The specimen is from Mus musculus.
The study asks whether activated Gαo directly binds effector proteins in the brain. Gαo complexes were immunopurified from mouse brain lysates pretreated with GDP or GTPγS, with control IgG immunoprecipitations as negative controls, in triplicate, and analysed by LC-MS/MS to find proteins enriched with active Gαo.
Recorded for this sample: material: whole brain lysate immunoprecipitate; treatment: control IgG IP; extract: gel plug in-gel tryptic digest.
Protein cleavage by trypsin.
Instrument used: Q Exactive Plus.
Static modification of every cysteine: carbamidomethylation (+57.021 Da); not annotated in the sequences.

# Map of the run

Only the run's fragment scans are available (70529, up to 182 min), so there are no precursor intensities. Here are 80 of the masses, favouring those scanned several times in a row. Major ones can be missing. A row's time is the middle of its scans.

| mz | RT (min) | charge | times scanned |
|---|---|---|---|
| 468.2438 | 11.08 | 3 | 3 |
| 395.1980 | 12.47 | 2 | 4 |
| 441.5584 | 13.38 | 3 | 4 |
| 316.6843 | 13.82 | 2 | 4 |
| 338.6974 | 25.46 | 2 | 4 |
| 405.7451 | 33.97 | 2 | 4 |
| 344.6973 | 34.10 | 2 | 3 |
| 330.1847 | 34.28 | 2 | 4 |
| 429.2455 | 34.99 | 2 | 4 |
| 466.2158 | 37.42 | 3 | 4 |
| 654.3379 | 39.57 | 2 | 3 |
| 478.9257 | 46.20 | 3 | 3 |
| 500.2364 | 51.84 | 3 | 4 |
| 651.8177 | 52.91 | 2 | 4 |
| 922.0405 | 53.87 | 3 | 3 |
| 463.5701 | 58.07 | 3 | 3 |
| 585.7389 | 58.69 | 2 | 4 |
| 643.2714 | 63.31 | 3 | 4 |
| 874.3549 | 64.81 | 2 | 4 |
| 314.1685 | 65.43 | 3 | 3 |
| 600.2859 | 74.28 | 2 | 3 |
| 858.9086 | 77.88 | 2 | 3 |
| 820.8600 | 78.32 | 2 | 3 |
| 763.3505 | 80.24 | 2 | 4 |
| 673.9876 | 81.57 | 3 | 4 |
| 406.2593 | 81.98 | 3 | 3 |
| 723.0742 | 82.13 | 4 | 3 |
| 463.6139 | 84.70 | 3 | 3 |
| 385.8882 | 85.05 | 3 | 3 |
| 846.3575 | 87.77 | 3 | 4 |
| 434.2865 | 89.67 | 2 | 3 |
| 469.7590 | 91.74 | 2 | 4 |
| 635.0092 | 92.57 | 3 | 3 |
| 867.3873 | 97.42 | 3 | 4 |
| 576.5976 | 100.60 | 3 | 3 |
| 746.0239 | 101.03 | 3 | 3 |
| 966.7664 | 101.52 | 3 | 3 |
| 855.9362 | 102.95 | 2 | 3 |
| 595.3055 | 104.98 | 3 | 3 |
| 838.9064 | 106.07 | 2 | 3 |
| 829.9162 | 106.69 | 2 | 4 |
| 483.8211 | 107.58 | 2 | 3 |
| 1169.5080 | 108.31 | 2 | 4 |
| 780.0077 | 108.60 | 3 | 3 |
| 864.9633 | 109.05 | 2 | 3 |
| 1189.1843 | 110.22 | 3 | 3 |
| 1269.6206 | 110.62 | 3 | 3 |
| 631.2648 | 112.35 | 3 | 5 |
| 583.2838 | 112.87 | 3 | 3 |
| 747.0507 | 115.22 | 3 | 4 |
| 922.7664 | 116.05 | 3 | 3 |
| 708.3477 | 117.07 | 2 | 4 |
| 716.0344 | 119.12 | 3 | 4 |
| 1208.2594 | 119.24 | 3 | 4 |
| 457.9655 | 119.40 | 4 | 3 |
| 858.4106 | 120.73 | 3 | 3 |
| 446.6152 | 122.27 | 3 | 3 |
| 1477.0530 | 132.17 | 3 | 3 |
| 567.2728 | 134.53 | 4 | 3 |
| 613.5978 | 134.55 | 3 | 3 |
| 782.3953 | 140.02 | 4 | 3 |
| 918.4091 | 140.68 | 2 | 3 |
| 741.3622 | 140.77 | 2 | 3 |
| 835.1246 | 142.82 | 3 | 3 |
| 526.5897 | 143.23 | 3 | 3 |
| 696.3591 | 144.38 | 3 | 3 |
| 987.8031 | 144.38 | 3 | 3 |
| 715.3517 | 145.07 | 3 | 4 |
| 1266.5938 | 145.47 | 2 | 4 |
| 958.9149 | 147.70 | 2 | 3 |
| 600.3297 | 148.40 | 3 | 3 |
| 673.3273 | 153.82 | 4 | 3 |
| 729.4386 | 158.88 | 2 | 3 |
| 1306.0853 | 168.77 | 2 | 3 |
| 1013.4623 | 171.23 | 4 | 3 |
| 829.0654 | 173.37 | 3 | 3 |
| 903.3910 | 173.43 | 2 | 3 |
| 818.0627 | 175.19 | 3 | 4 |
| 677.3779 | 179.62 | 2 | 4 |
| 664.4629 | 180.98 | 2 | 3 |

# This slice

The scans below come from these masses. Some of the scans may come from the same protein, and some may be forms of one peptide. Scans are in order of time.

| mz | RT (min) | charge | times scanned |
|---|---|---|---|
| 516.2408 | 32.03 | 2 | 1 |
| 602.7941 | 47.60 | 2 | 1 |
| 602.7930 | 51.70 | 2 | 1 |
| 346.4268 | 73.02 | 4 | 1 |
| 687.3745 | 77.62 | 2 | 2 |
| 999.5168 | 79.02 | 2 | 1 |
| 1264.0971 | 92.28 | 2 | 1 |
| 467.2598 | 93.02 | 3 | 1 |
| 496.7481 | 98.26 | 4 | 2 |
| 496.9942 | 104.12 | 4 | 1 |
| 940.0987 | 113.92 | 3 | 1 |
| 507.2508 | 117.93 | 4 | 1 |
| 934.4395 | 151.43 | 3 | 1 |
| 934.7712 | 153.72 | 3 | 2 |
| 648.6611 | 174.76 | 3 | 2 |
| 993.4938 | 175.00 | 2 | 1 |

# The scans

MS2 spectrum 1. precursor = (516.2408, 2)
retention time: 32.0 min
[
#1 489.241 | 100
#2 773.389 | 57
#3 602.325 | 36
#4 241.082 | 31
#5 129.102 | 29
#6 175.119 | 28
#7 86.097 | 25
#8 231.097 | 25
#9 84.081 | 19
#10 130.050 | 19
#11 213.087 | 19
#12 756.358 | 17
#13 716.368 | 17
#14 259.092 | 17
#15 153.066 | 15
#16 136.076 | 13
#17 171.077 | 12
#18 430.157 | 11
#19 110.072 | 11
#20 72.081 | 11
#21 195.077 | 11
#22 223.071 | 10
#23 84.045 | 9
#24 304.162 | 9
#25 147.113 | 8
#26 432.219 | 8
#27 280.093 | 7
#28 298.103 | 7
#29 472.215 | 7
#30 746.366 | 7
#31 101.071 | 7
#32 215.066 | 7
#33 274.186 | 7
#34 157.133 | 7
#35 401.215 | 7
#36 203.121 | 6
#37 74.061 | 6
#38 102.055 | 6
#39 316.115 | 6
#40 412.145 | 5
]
Peaks accounted for: 74.06 [imm(T)]; 84.05 [imm(E-H2O)]; 86.10 [imm(L/I)]; 101.07 [imm(Q)]; 102.06 [imm(E)]; 130.05 [a1]; 175.12 [y1]; 231.10 [a2]; 241.08 [b2-H2O]; 259.09 [b2]; 298.10 [b3-H2O]; 304.16 [y2]; 316.12 [b3]; 412.15 [b4-H2O]; 430.16 [b4]; 432.22 [y3]; 472.22 [y4-NH3]; 489.24 [y4]; 602.33 [y5]; 716.37 [y6]; 756.36 [y7-NH3]; 773.39 [y7]
Hits:
#1 (ac)-DTGNIGQER [85%]
Source protein: Spectrin beta chain, non-erythrocytic 1 (Sptbn1, Q62261)

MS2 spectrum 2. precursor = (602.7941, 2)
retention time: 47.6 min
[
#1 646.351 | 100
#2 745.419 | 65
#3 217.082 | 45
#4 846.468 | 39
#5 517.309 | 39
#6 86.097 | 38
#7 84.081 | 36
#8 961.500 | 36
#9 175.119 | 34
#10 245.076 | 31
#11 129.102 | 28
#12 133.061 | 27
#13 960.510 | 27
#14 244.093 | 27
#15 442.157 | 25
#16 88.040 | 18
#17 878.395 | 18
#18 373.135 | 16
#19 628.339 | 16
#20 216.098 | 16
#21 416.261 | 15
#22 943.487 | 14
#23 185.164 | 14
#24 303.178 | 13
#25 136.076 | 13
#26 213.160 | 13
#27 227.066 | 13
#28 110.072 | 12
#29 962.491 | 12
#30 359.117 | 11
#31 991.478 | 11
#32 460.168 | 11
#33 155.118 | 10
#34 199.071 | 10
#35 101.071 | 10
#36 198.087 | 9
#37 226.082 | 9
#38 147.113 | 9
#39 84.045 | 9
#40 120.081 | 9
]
Peaks accounted for: 84.05 [imm(E-H2O)]; 86.10 [imm(L/I)]; 88.04 [a1]; 101.07 [imm(Q)]; 175.12 [y1]; 199.07 [internal N(deam)T-H2O]; 216.10 [a2]; 217.08 [internal N(deam)T]; 226.08 [b2-H2O]; 227.07 [b2-NH3]; 244.09 [b2]; 303.18 [y2]; 359.12 [b3]; 416.26 [y3]; 442.16 [b4-H2O]; 460.17 [b4]; 517.31 [y4]; 628.34 [y5-H2O]; 646.35 [y5]; 745.42 [y6]; 846.47 [y7]; 943.49 [y8-H2O]; 961.50 [y8]
Hits:
#1 DQN(deam)TVETLQR [98%]
Source protein: Spectrin beta chain, non-erythrocytic 1 (Sptbn1, Q62261)

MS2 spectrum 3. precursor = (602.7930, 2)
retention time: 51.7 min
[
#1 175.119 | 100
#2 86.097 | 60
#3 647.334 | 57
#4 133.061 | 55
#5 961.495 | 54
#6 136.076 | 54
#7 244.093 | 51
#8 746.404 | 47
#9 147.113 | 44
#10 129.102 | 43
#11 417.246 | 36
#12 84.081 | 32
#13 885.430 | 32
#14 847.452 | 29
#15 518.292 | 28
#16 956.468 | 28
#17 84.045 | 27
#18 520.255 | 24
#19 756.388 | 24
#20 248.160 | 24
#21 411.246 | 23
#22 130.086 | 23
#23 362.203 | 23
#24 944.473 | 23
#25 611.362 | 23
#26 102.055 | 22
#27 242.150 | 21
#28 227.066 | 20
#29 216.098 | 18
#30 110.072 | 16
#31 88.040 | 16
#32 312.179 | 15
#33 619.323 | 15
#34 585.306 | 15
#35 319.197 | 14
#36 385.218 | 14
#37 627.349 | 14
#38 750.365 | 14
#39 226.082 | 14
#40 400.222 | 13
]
The same precursor as scan 2, but 4 min later. A modification may sit on another residue here, which would move the fragments between the two sites. Shared peaks include scan 2's b2, y1 and y8.
Peaks accounted for: 84.05 [imm(E-H2O)]; 86.10 [imm(L/I)]; 88.04 [a1]; 102.06 [imm(E)]; 175.12 [y1]; 216.10 [a2]; 226.08 [b2-H2O]; 227.07 [b2-NH3]; 244.09 [b2]; 400.22 [y3-NH3]; 417.25 [y3]; 518.29 [y4]; 647.33 [y5]; 746.40 [y6]; 847.45 [y7]; 944.47 [y8-NH3]; 961.50 [y8]
Hits:
#1 DQNTVETLQ(deam)R [98%]
Source protein: Spectrin beta chain, non-erythrocytic 1 (Sptbn1, Q62261)

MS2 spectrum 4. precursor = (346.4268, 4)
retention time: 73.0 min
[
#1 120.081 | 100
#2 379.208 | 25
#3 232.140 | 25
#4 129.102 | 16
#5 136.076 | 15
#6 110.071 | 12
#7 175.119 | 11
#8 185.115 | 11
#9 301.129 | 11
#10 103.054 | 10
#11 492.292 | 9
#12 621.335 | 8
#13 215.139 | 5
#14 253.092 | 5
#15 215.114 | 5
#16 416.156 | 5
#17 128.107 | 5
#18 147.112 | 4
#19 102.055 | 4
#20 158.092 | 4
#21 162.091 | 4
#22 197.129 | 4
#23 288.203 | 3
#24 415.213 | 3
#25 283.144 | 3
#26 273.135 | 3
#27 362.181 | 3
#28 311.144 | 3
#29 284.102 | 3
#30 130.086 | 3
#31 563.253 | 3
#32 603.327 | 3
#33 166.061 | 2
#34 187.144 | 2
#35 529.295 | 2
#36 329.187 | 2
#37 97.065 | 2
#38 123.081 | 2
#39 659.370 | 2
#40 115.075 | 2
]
Peaks accounted for: 102.06 [imm(E)]; 110.07 [imm(H)]; 120.08 [imm(F)]; 136.08 [imm(Y)]; 158.09 [y1-NH3]; 175.12 [y1]; 215.11 [y2-NH3]; 232.14 [y2]; 253.09 [internal HD]; 273.14 [internal YH-CO]; 283.14 [a2]; 301.13 [internal YH]; 362.18 [y3-NH3]; 379.21 [y3]; 416.16 [internal YHD]; 492.29 [y4]; 603.33 [y5-H2O]; 621.34 [y5]
Hits:
#1 FYHDAKEIFGR [99%]
Source protein: Spectrin beta chain, non-erythrocytic 1 (Sptbn1, Q62261)

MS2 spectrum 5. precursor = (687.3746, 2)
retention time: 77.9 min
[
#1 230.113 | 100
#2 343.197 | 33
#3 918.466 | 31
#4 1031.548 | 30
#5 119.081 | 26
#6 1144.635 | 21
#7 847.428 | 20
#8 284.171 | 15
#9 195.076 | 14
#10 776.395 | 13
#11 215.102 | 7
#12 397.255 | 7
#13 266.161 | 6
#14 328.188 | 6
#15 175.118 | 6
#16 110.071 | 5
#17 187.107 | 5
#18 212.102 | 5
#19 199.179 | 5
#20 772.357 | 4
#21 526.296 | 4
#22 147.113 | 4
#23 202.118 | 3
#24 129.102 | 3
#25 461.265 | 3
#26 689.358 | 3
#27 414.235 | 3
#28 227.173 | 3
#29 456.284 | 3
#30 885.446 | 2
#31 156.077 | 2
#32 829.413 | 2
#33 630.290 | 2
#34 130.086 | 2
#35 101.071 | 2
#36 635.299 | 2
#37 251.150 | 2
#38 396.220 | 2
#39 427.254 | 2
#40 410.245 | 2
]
Peaks accounted for: 101.07 [imm(Q)]; 110.07 [imm(H)]; 129.10 [y1-H2O]; 130.09 [y1-NH3]; 147.11 [y1]; 199.18 [internal IL-CO]; 202.12 [a2]; 212.10 [b2-H2O]; 227.17 [internal IL]; 230.11 [b2]; 251.15 [internal LH]; 266.16 [y2-H2O]; 284.17 [y2]; 343.20 [b3]; 397.26 [y3]; 456.28 [b4]; 526.30 [y4]; 689.36 [y5]; 776.40 [y6]; 829.41 [y7-H2O]; 847.43 [y7]; 918.47 [y8]; 1031.55 [y9]; 1144.64 [y10]
Hits:
#1 TQILAASYELHK [99%]
Source protein: Spectrin beta chain, non-erythrocytic 1 (Sptbn1, Q62261)

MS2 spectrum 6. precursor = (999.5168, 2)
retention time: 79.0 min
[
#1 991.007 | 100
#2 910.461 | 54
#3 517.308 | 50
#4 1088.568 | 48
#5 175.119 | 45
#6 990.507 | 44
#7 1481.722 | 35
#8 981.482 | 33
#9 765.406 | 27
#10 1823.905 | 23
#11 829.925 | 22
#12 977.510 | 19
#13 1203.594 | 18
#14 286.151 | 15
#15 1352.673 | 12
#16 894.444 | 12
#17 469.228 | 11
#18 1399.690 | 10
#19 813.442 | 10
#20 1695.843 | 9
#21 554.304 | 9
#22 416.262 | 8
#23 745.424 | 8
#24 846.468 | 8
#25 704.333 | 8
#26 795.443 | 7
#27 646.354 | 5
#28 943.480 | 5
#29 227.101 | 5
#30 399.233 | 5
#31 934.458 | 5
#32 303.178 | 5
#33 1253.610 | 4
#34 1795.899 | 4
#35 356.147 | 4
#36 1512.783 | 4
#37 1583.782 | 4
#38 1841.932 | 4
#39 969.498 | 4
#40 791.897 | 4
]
Against scan 2, the neutral mass is about 793.45 Da heavier. The peaks in common include that scan's y1, y2, y3, y4, y5, y6 and y7. Moved by the same mass: that scan's b4 to 1253.61 (b11 here).
Peaks accounted for: 175.12 [y1]; 227.10 [internal PE]; 286.15 [y2-NH3]; 303.18 [y2]; 356.15 [internal PEE]; 399.23 [y3-NH3]; 416.26 [y3]; 469.23 [b4]; 517.31 [y4]; 646.35 [y5]; 745.42 [y6]; 765.41 [y13²⁺]; 791.90 [b14²⁺]; 795.44 [b7]; 829.93 [y14²⁺]; 846.47 [y7]; 894.44 [y15²⁺]; 910.46 [b8]; 934.46 [y16-NH3²⁺]; 943.48 [y8-NH3]; 990.51 [prec-H2O²⁺]; 991.01 [prec-NH3²⁺]; 1088.57 [y9]; 1203.59 [y10]; 1253.61 [b11]; 1352.67 [b12]; 1399.69 [y12-NH3]; 1481.72 [b13]; 1512.78 [y13-NH3]; 1695.84 [b15]; 1823.91 [b16]
Hits:
#1 LPEELGRDQNTVETLQR [99%]
Source protein: Spectrin beta chain, non-erythrocytic 1 (Sptbn1, Q62261)

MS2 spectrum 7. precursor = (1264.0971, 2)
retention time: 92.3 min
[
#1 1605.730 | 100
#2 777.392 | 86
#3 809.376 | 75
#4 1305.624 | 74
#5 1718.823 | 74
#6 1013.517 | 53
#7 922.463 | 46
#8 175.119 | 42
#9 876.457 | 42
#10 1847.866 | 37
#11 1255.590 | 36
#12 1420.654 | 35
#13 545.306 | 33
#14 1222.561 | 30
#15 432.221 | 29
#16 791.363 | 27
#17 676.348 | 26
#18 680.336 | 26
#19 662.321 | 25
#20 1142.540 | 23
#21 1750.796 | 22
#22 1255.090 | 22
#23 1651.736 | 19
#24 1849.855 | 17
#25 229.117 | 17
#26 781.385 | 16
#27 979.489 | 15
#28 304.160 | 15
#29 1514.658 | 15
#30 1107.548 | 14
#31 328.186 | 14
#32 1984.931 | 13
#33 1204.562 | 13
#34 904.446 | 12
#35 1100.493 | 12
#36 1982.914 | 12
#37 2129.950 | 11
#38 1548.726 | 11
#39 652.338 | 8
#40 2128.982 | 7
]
Peaks accounted for: 175.12 [y1]; 229.12 [b2]; 304.16 [y2]; 328.19 [b3]; 432.22 [y3]; 545.31 [y4]; 652.34 [a7]; 662.32 [b7-H2O]; 676.35 [y5]; 680.34 [b7]; 777.39 [y6]; 781.39 [a8]; 791.36 [b8-H2O]; 809.38 [b8]; 876.46 [y7]; 904.45 [b9-H2O]; 922.46 [b9]; 979.49 [b10]; 1013.52 [y8]; 1100.49 [y19²⁺]; 1107.55 [b11]; 1142.54 [y9]; 1204.56 [b12-H2O]; 1222.56 [b12]; 1255.09 [prec-H2O²⁺]; 1255.59 [prec-NH3²⁺]; 1305.62 [y10]; 1420.65 [y11]; 1514.66 [b14]; 1548.73 [y12]; 1605.73 [y13]; 1651.74 [b15]; 1718.82 [y14]; 1750.80 [b16]; 1847.87 [y15]; 1982.91 [b18]; 1984.93 [y16]; 2128.98 [y18]
Hits:
#1 EVVAGSHELGQDYEHVTMLQER [99%]
Source protein: Spectrin beta chain, non-erythrocytic 1 (Sptbn1, Q62261)

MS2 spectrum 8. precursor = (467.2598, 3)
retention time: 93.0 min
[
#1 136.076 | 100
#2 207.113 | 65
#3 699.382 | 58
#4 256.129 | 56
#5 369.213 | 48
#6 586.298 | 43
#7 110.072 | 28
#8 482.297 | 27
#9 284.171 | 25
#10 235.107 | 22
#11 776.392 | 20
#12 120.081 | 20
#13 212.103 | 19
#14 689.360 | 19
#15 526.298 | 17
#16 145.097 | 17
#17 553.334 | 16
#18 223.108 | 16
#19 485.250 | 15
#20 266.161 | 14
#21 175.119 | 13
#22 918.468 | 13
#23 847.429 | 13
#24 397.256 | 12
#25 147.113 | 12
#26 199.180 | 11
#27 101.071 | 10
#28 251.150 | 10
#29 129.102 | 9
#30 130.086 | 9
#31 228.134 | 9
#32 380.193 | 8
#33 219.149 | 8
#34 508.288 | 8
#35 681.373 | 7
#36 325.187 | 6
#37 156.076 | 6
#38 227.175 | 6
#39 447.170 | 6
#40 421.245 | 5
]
Against scan 5, the neutral mass is about 26.02 Da heavier. Shared peaks include scan 5's y1, y2, y3, y4, y5, y6, y7 and y8. Shifted by that mass: that scan's b2 to 256.13, b3 to 369.21, b4 to 482.30.
Peaks accounted for: 101.07 [imm(Q)]; 110.07 [imm(H)]; 129.10 [y1-H2O]; 130.09 [y1-NH3]; 136.08 [imm(Y)]; 147.11 [y1]; 199.18 [internal IL-CO]; 227.18 [internal IL]; 228.13 [a2]; 251.15 [internal LH]; 256.13 [b2]; 266.16 [y2-H2O]; 284.17 [y2]; 369.21 [b3]; 380.19 [internal ELH]; 397.26 [y3]; 482.30 [b4]; 508.29 [y4-H2O]; 526.30 [y4]; 553.33 [b5]; 689.36 [y5]; 776.39 [y6]; 847.43 [y7]; 918.47 [y8]
Hits:
#1 (+26)-TQILAASYELHK [90%]
Source protein: Spectrin beta chain, non-erythrocytic 1 (Sptbn1, Q62261)

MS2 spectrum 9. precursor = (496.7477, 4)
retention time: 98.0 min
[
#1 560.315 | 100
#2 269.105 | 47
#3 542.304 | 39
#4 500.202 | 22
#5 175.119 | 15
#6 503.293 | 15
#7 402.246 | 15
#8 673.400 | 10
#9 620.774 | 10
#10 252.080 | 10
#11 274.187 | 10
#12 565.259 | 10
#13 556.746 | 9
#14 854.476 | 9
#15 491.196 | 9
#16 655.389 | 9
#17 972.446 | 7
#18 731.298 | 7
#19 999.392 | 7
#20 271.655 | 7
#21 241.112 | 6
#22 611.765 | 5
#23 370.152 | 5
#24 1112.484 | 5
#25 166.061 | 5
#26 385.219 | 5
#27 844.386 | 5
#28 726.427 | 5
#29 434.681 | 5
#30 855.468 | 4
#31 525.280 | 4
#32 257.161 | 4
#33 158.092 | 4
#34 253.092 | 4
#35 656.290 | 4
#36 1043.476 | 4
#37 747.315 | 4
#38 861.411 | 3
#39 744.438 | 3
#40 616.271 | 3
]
Peaks accounted for: 158.09 [y1-NH3]; 175.12 [y1]; 241.11 [a2]; 253.09 [internal HD]; 257.16 [y2-NH3]; 269.11 [b2]; 271.66 [y5-H2O²⁺]; 274.19 [y2]; 370.15 [b3]; 385.22 [y3-NH3]; 402.25 [y3]; 491.20 [b8-H2O²⁺]; 500.20 [b8²⁺]; 503.29 [y4]; 542.30 [y5-H2O]; 556.75 [b9²⁺]; 560.32 [y5]; 611.77 [b10-H2O²⁺]; 620.77 [b10²⁺]; 655.39 [y6-H2O]; 656.29 [b11²⁺]; 673.40 [y6]; 726.43 [y7-H2O]; 744.44 [y7]; 747.32 [b6]; 854.48 [y8-H2O]; 855.47 [y8-NH3]; 999.39 [b8]; 1112.48 [b9]
Hits:
#1 MHTTFEHDIQALGTQVR [99%]
Source protein: Spectrin beta chain, non-erythrocytic 1 (Sptbn1, Q62261)

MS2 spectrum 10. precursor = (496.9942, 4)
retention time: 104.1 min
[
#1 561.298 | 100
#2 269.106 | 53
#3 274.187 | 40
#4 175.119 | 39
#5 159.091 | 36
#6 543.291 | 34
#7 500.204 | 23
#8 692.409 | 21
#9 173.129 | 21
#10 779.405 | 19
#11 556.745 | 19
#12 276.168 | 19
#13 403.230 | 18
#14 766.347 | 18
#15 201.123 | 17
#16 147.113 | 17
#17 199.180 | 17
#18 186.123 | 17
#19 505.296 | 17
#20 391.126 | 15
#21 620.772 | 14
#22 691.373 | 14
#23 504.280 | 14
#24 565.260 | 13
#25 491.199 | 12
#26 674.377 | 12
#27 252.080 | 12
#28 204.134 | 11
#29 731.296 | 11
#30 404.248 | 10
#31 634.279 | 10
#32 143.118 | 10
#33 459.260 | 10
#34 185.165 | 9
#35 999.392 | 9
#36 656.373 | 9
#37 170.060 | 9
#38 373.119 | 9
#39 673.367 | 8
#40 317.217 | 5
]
Compared with scan 9, this peptide measures about 0.99 Da heavier. Recurring here: scan 9's b2, b8, b8²⁺, b9²⁺, b10²⁺, y1 and y2. Moved by the same mass: that scan's y3 to 403.23, y4 to 504.28, y5 to 561.30, y6 to 674.38.
Peaks accounted for: 175.12 [y1]; 269.11 [b2]; 274.19 [y2]; 403.23 [y3]; 491.20 [b8-H2O²⁺]; 500.20 [b8²⁺]; 504.28 [y4]; 543.29 [y5-H2O]; 556.75 [b9²⁺]; 561.30 [y5]; 620.77 [b10²⁺]; 656.37 [y6-H2O]; 674.38 [y6]; 999.39 [b8]
Hits:
#1 MHTTFEHDIQALGTQ(deam)VR [99%]
Source protein: Spectrin beta chain, non-erythrocytic 1 (Sptbn1, Q62261)

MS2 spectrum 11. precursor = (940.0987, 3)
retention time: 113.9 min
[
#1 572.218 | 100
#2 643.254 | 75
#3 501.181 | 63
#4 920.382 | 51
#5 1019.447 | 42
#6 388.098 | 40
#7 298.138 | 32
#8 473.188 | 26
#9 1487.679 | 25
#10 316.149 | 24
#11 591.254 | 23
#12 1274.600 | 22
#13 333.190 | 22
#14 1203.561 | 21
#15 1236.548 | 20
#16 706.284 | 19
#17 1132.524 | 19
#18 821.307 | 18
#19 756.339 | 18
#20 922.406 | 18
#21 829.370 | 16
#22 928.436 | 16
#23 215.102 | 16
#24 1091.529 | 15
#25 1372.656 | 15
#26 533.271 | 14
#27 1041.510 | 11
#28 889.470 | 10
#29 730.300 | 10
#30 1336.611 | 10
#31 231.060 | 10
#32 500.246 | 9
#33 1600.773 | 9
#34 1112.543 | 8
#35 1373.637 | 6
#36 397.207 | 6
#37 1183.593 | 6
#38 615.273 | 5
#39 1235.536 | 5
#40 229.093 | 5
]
Peaks accounted for: 215.10 [b2]; 298.14 [b3-H2O]; 316.15 [b3]; 333.19 [y2]; 397.21 [b4-H2O]; 500.25 [internal IAEW]; 533.27 [y4]; 889.47 [y8]; 1091.53 [y10]; 1336.61 [b25²⁺]; 1372.66 [y13]; 1487.68 [y14]; 1600.77 [y15]
Hits:
#1 VDTVNNM(ox)ADELIN(deam)SGHSDAATIAEWK [85%]
Source protein: Spectrin beta chain, non-erythrocytic 1 (Sptbn1, Q62261)

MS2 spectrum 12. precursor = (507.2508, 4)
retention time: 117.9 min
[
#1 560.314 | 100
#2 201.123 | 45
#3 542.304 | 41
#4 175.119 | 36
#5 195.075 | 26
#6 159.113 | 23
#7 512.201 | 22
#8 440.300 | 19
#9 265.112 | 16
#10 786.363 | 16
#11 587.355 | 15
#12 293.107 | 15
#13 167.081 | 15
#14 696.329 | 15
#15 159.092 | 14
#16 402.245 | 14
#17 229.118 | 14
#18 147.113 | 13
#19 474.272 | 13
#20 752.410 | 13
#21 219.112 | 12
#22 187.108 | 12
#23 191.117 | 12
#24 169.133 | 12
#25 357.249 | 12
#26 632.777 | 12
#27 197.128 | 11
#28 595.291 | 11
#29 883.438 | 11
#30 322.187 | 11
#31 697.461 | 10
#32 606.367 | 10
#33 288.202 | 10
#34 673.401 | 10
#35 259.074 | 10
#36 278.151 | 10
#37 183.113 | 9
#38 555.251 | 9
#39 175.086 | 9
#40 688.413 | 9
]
Peaks accounted for: 175.12 [y1]; 293.11 [b2-H2O]; 402.25 [y3]; 512.20 [b8-H2O²⁺]; 542.30 [y5-H2O]; 560.31 [y5]; 632.78 [b10-H2O²⁺]; 673.40 [y6]
Hits:
#1 (+26)-M(ox)HTTFEHDIQALGTQVR [35%]
Source protein: Spectrin beta chain, non-erythrocytic 1 (Sptbn1, Q62261), if the peptide is right

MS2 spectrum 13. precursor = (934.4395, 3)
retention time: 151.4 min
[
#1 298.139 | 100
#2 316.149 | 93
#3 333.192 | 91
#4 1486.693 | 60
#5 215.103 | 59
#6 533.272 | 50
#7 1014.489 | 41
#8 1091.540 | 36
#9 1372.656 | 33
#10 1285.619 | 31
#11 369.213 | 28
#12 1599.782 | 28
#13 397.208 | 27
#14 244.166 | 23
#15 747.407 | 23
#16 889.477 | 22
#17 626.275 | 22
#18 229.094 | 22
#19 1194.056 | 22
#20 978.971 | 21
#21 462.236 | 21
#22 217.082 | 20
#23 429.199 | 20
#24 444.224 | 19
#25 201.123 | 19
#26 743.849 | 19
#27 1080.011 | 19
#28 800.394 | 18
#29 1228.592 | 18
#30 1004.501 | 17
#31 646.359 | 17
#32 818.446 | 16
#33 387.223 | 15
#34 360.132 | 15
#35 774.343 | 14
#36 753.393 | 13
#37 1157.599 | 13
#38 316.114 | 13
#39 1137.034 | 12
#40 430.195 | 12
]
Relative to scan 11, the neutral mass is about 16.98 Da lighter. Recurring here: scan 11's b2, b3, y2, y4, y8, y10 and y13.
Peaks accounted for: 201.12 [internal TV]; 215.10 [b2]; 217.08 [internal DT]; 229.09 [internal NN]; 298.14 [b3-H2O]; 316.11 [internal ADE]; 316.15 [b3]; 333.19 [y2]; 360.13 [internal NNM]; 397.21 [b4-H2O]; 429.20 [internal ADEL]; 430.20 [internal DTVN]; 444.22 [y3-H2O]; 462.24 [y3]; 533.27 [y4]; 626.28 [b6-NH3]; 646.36 [y5]; 743.85 [y14²⁺]; 747.41 [y6]; 774.34 [b7]; 800.39 [y15²⁺]; 818.45 [y7]; 889.48 [y8]; 978.97 [y18²⁺]; 1004.50 [y9]; 1014.49 [y19²⁺]; 1080.01 [y20²⁺]; 1091.54 [y10]; 1137.03 [y21²⁺]; 1194.06 [y22²⁺]; 1228.59 [y11]; 1285.62 [y12]; 1372.66 [y13]; 1486.69 [y14]; 1599.78 [y15]
Hits:
#1 VDTVNNMADELINSGHSDAATIAEWK [99%]
Source protein: Spectrin beta chain, non-erythrocytic 1 (Sptbn1, Q62261)

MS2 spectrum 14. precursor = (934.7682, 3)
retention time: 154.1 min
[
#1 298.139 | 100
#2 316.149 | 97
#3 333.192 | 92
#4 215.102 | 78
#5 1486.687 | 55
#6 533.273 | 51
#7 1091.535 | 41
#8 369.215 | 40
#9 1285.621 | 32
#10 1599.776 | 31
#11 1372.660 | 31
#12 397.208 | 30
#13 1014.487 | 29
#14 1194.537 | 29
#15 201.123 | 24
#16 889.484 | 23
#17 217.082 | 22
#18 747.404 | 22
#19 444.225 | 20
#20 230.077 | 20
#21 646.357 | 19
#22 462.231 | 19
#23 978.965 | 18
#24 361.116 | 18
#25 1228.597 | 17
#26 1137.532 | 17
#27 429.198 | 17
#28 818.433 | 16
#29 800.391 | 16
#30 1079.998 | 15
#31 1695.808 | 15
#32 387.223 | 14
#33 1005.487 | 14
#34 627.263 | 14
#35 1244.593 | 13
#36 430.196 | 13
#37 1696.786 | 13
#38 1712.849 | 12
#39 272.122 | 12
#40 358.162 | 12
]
Relative to scan 13, the neutral mass is about 0.99 Da heavier. Shared peaks include that scan's y12, y13, y14, y15, y15²⁺, y18²⁺, y19²⁺ and y20²⁺. Moved by the same mass, divided by the ion's charge: that scan's y21²⁺ to 1137.53, y22²⁺ to 1194.54.
Peaks accounted for: 201.12 [internal TV]; 215.10 [b2]; 217.08 [internal DT]; 230.08 [internal NN(deam)]; 298.14 [b3-H2O]; 316.15 [b3]; 333.19 [y2]; 358.16 [internal DEL]; 361.12 [internal NN(deam)M]; 397.21 [b4-H2O]; 429.20 [internal ADEL]; 430.20 [internal DTVN]; 444.23 [y3-H2O]; 462.23 [y3]; 533.27 [y4]; 627.26 [b6-NH3]; 646.36 [y5]; 747.40 [y6]; 800.39 [y15²⁺]; 818.43 [y7]; 889.48 [y8]; 978.97 [y18²⁺]; 1005.49 [y19-H2O²⁺]; 1014.49 [y19²⁺]; 1080.00 [y20²⁺]; 1091.54 [y10]; 1137.53 [y21²⁺]; 1194.54 [y22²⁺]; 1228.60 [y11]; 1285.62 [y12]; 1372.66 [y13]; 1486.69 [y14]; 1599.78 [y15]; 1695.81 [y16-NH3]; 1712.85 [y16]
Hits:
#1 VDTVNN(deam)MADELINSGHSDAATIAEWK [80%]
#2 VDTVN(deam)NMADELINSGHSDAATIAEWK [15%]
The doubt is over which residue is modified.
Source protein: Spectrin beta chain, non-erythrocytic 1 (Sptbn1, Q62261)

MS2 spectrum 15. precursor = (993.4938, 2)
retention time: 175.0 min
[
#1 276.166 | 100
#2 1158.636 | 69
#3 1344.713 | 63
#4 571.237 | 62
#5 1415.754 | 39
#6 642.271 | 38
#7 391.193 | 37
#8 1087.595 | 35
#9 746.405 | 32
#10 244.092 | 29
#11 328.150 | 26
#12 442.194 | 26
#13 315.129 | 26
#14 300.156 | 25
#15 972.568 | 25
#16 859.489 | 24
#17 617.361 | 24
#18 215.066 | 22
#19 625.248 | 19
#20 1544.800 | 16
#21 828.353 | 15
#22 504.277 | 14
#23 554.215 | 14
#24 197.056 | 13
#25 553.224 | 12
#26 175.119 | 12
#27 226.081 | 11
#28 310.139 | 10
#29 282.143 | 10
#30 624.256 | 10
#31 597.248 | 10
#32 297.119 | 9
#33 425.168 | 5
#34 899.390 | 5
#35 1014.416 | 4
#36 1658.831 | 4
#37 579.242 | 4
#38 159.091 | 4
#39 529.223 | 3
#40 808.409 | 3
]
Peaks accounted for: no ion series assigned
Hits: not identified

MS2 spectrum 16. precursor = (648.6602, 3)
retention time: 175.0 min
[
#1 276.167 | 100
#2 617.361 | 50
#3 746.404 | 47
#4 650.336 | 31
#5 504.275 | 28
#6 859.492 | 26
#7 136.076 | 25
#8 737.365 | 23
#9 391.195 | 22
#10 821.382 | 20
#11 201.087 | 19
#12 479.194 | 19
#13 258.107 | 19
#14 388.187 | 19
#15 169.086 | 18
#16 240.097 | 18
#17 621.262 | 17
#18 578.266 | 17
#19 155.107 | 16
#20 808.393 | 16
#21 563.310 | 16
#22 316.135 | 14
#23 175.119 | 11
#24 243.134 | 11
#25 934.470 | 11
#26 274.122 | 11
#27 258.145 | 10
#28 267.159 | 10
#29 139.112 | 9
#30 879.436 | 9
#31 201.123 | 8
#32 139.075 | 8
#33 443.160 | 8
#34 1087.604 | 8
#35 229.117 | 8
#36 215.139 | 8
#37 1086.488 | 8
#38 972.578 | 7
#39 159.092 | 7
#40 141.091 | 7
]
Peaks accounted for: 159.09 [imm(W)]; 175.12 [y1]; 201.09 [internal EA]; 201.12 [internal DL-CO]; 215.14 [internal LE-CO]; 229.12 [internal DL]; 243.13 [internal LE]; 258.15 [a3]; 276.17 [y2]; 391.20 [y3]; 504.28 [y4]; 617.36 [y5]; 746.40 [y6]; 859.49 [y7]; 972.58 [y8]; 1087.60 [y9]
Hits:
#1 DGLNEAWADLLELIDTR [99%]
Source protein: Spectrin beta chain, non-erythrocytic 1 (Sptbn1, Q62261)

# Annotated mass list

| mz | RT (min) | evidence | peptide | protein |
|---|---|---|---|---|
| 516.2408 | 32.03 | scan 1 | (ac)-DTGNIGQER | Sptbn1 |
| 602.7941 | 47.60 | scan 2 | DQN(deam)TVETLQR | Sptbn1 |
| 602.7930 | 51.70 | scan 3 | DQNTVETLQ(deam)R | Sptbn1 |
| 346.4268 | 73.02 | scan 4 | FYHDAKEIFGR | Sptbn1 |
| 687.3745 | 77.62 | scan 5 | TQILAASYELHK | Sptbn1 |
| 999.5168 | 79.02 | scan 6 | LPEELGRDQNTVETLQR | Sptbn1 |
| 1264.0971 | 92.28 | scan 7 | EVVAGSHELGQDYEHVTMLQER | Sptbn1 |
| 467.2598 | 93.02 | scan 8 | (+26)-TQILAASYELHK | Sptbn1 |
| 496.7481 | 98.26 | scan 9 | MHTTFEHDIQALGTQVR | Sptbn1 |
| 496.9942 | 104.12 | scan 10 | MHTTFEHDIQALGTQ(deam)VR | Sptbn1 |
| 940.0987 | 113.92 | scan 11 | VDTVNNM(ox)ADELIN(deam)SGHSDAATIAEWK | Sptbn1 |
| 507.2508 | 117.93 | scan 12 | (+26)-M(ox)HTTFEHDIQALGTQVR (only a guess) | Sptbn1, if the peptide is right |
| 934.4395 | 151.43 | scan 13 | VDTVNNMADELINSGHSDAATIAEWK | Sptbn1 |
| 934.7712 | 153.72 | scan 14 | VDTVNN(deam)MADELINSGHSDAATIAEWK (site uncertain) | Sptbn1 |
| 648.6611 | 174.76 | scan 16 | DGLNEAWADLLELIDTR | Sptbn1 |
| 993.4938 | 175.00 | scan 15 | unknown | - |

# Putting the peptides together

- Scans 1, 2, 3, 4, 5, 6, 7, 8, 9, 10, 11, 13, 14 and 16: 9 peptides of Spectrin beta chain, non-erythrocytic 1 (Sptbn1, Q62261). These scans cover residues 1718-1739, 1746-1820 and 1828-1861 of its 2363 residues. Scan 12 may belong here too.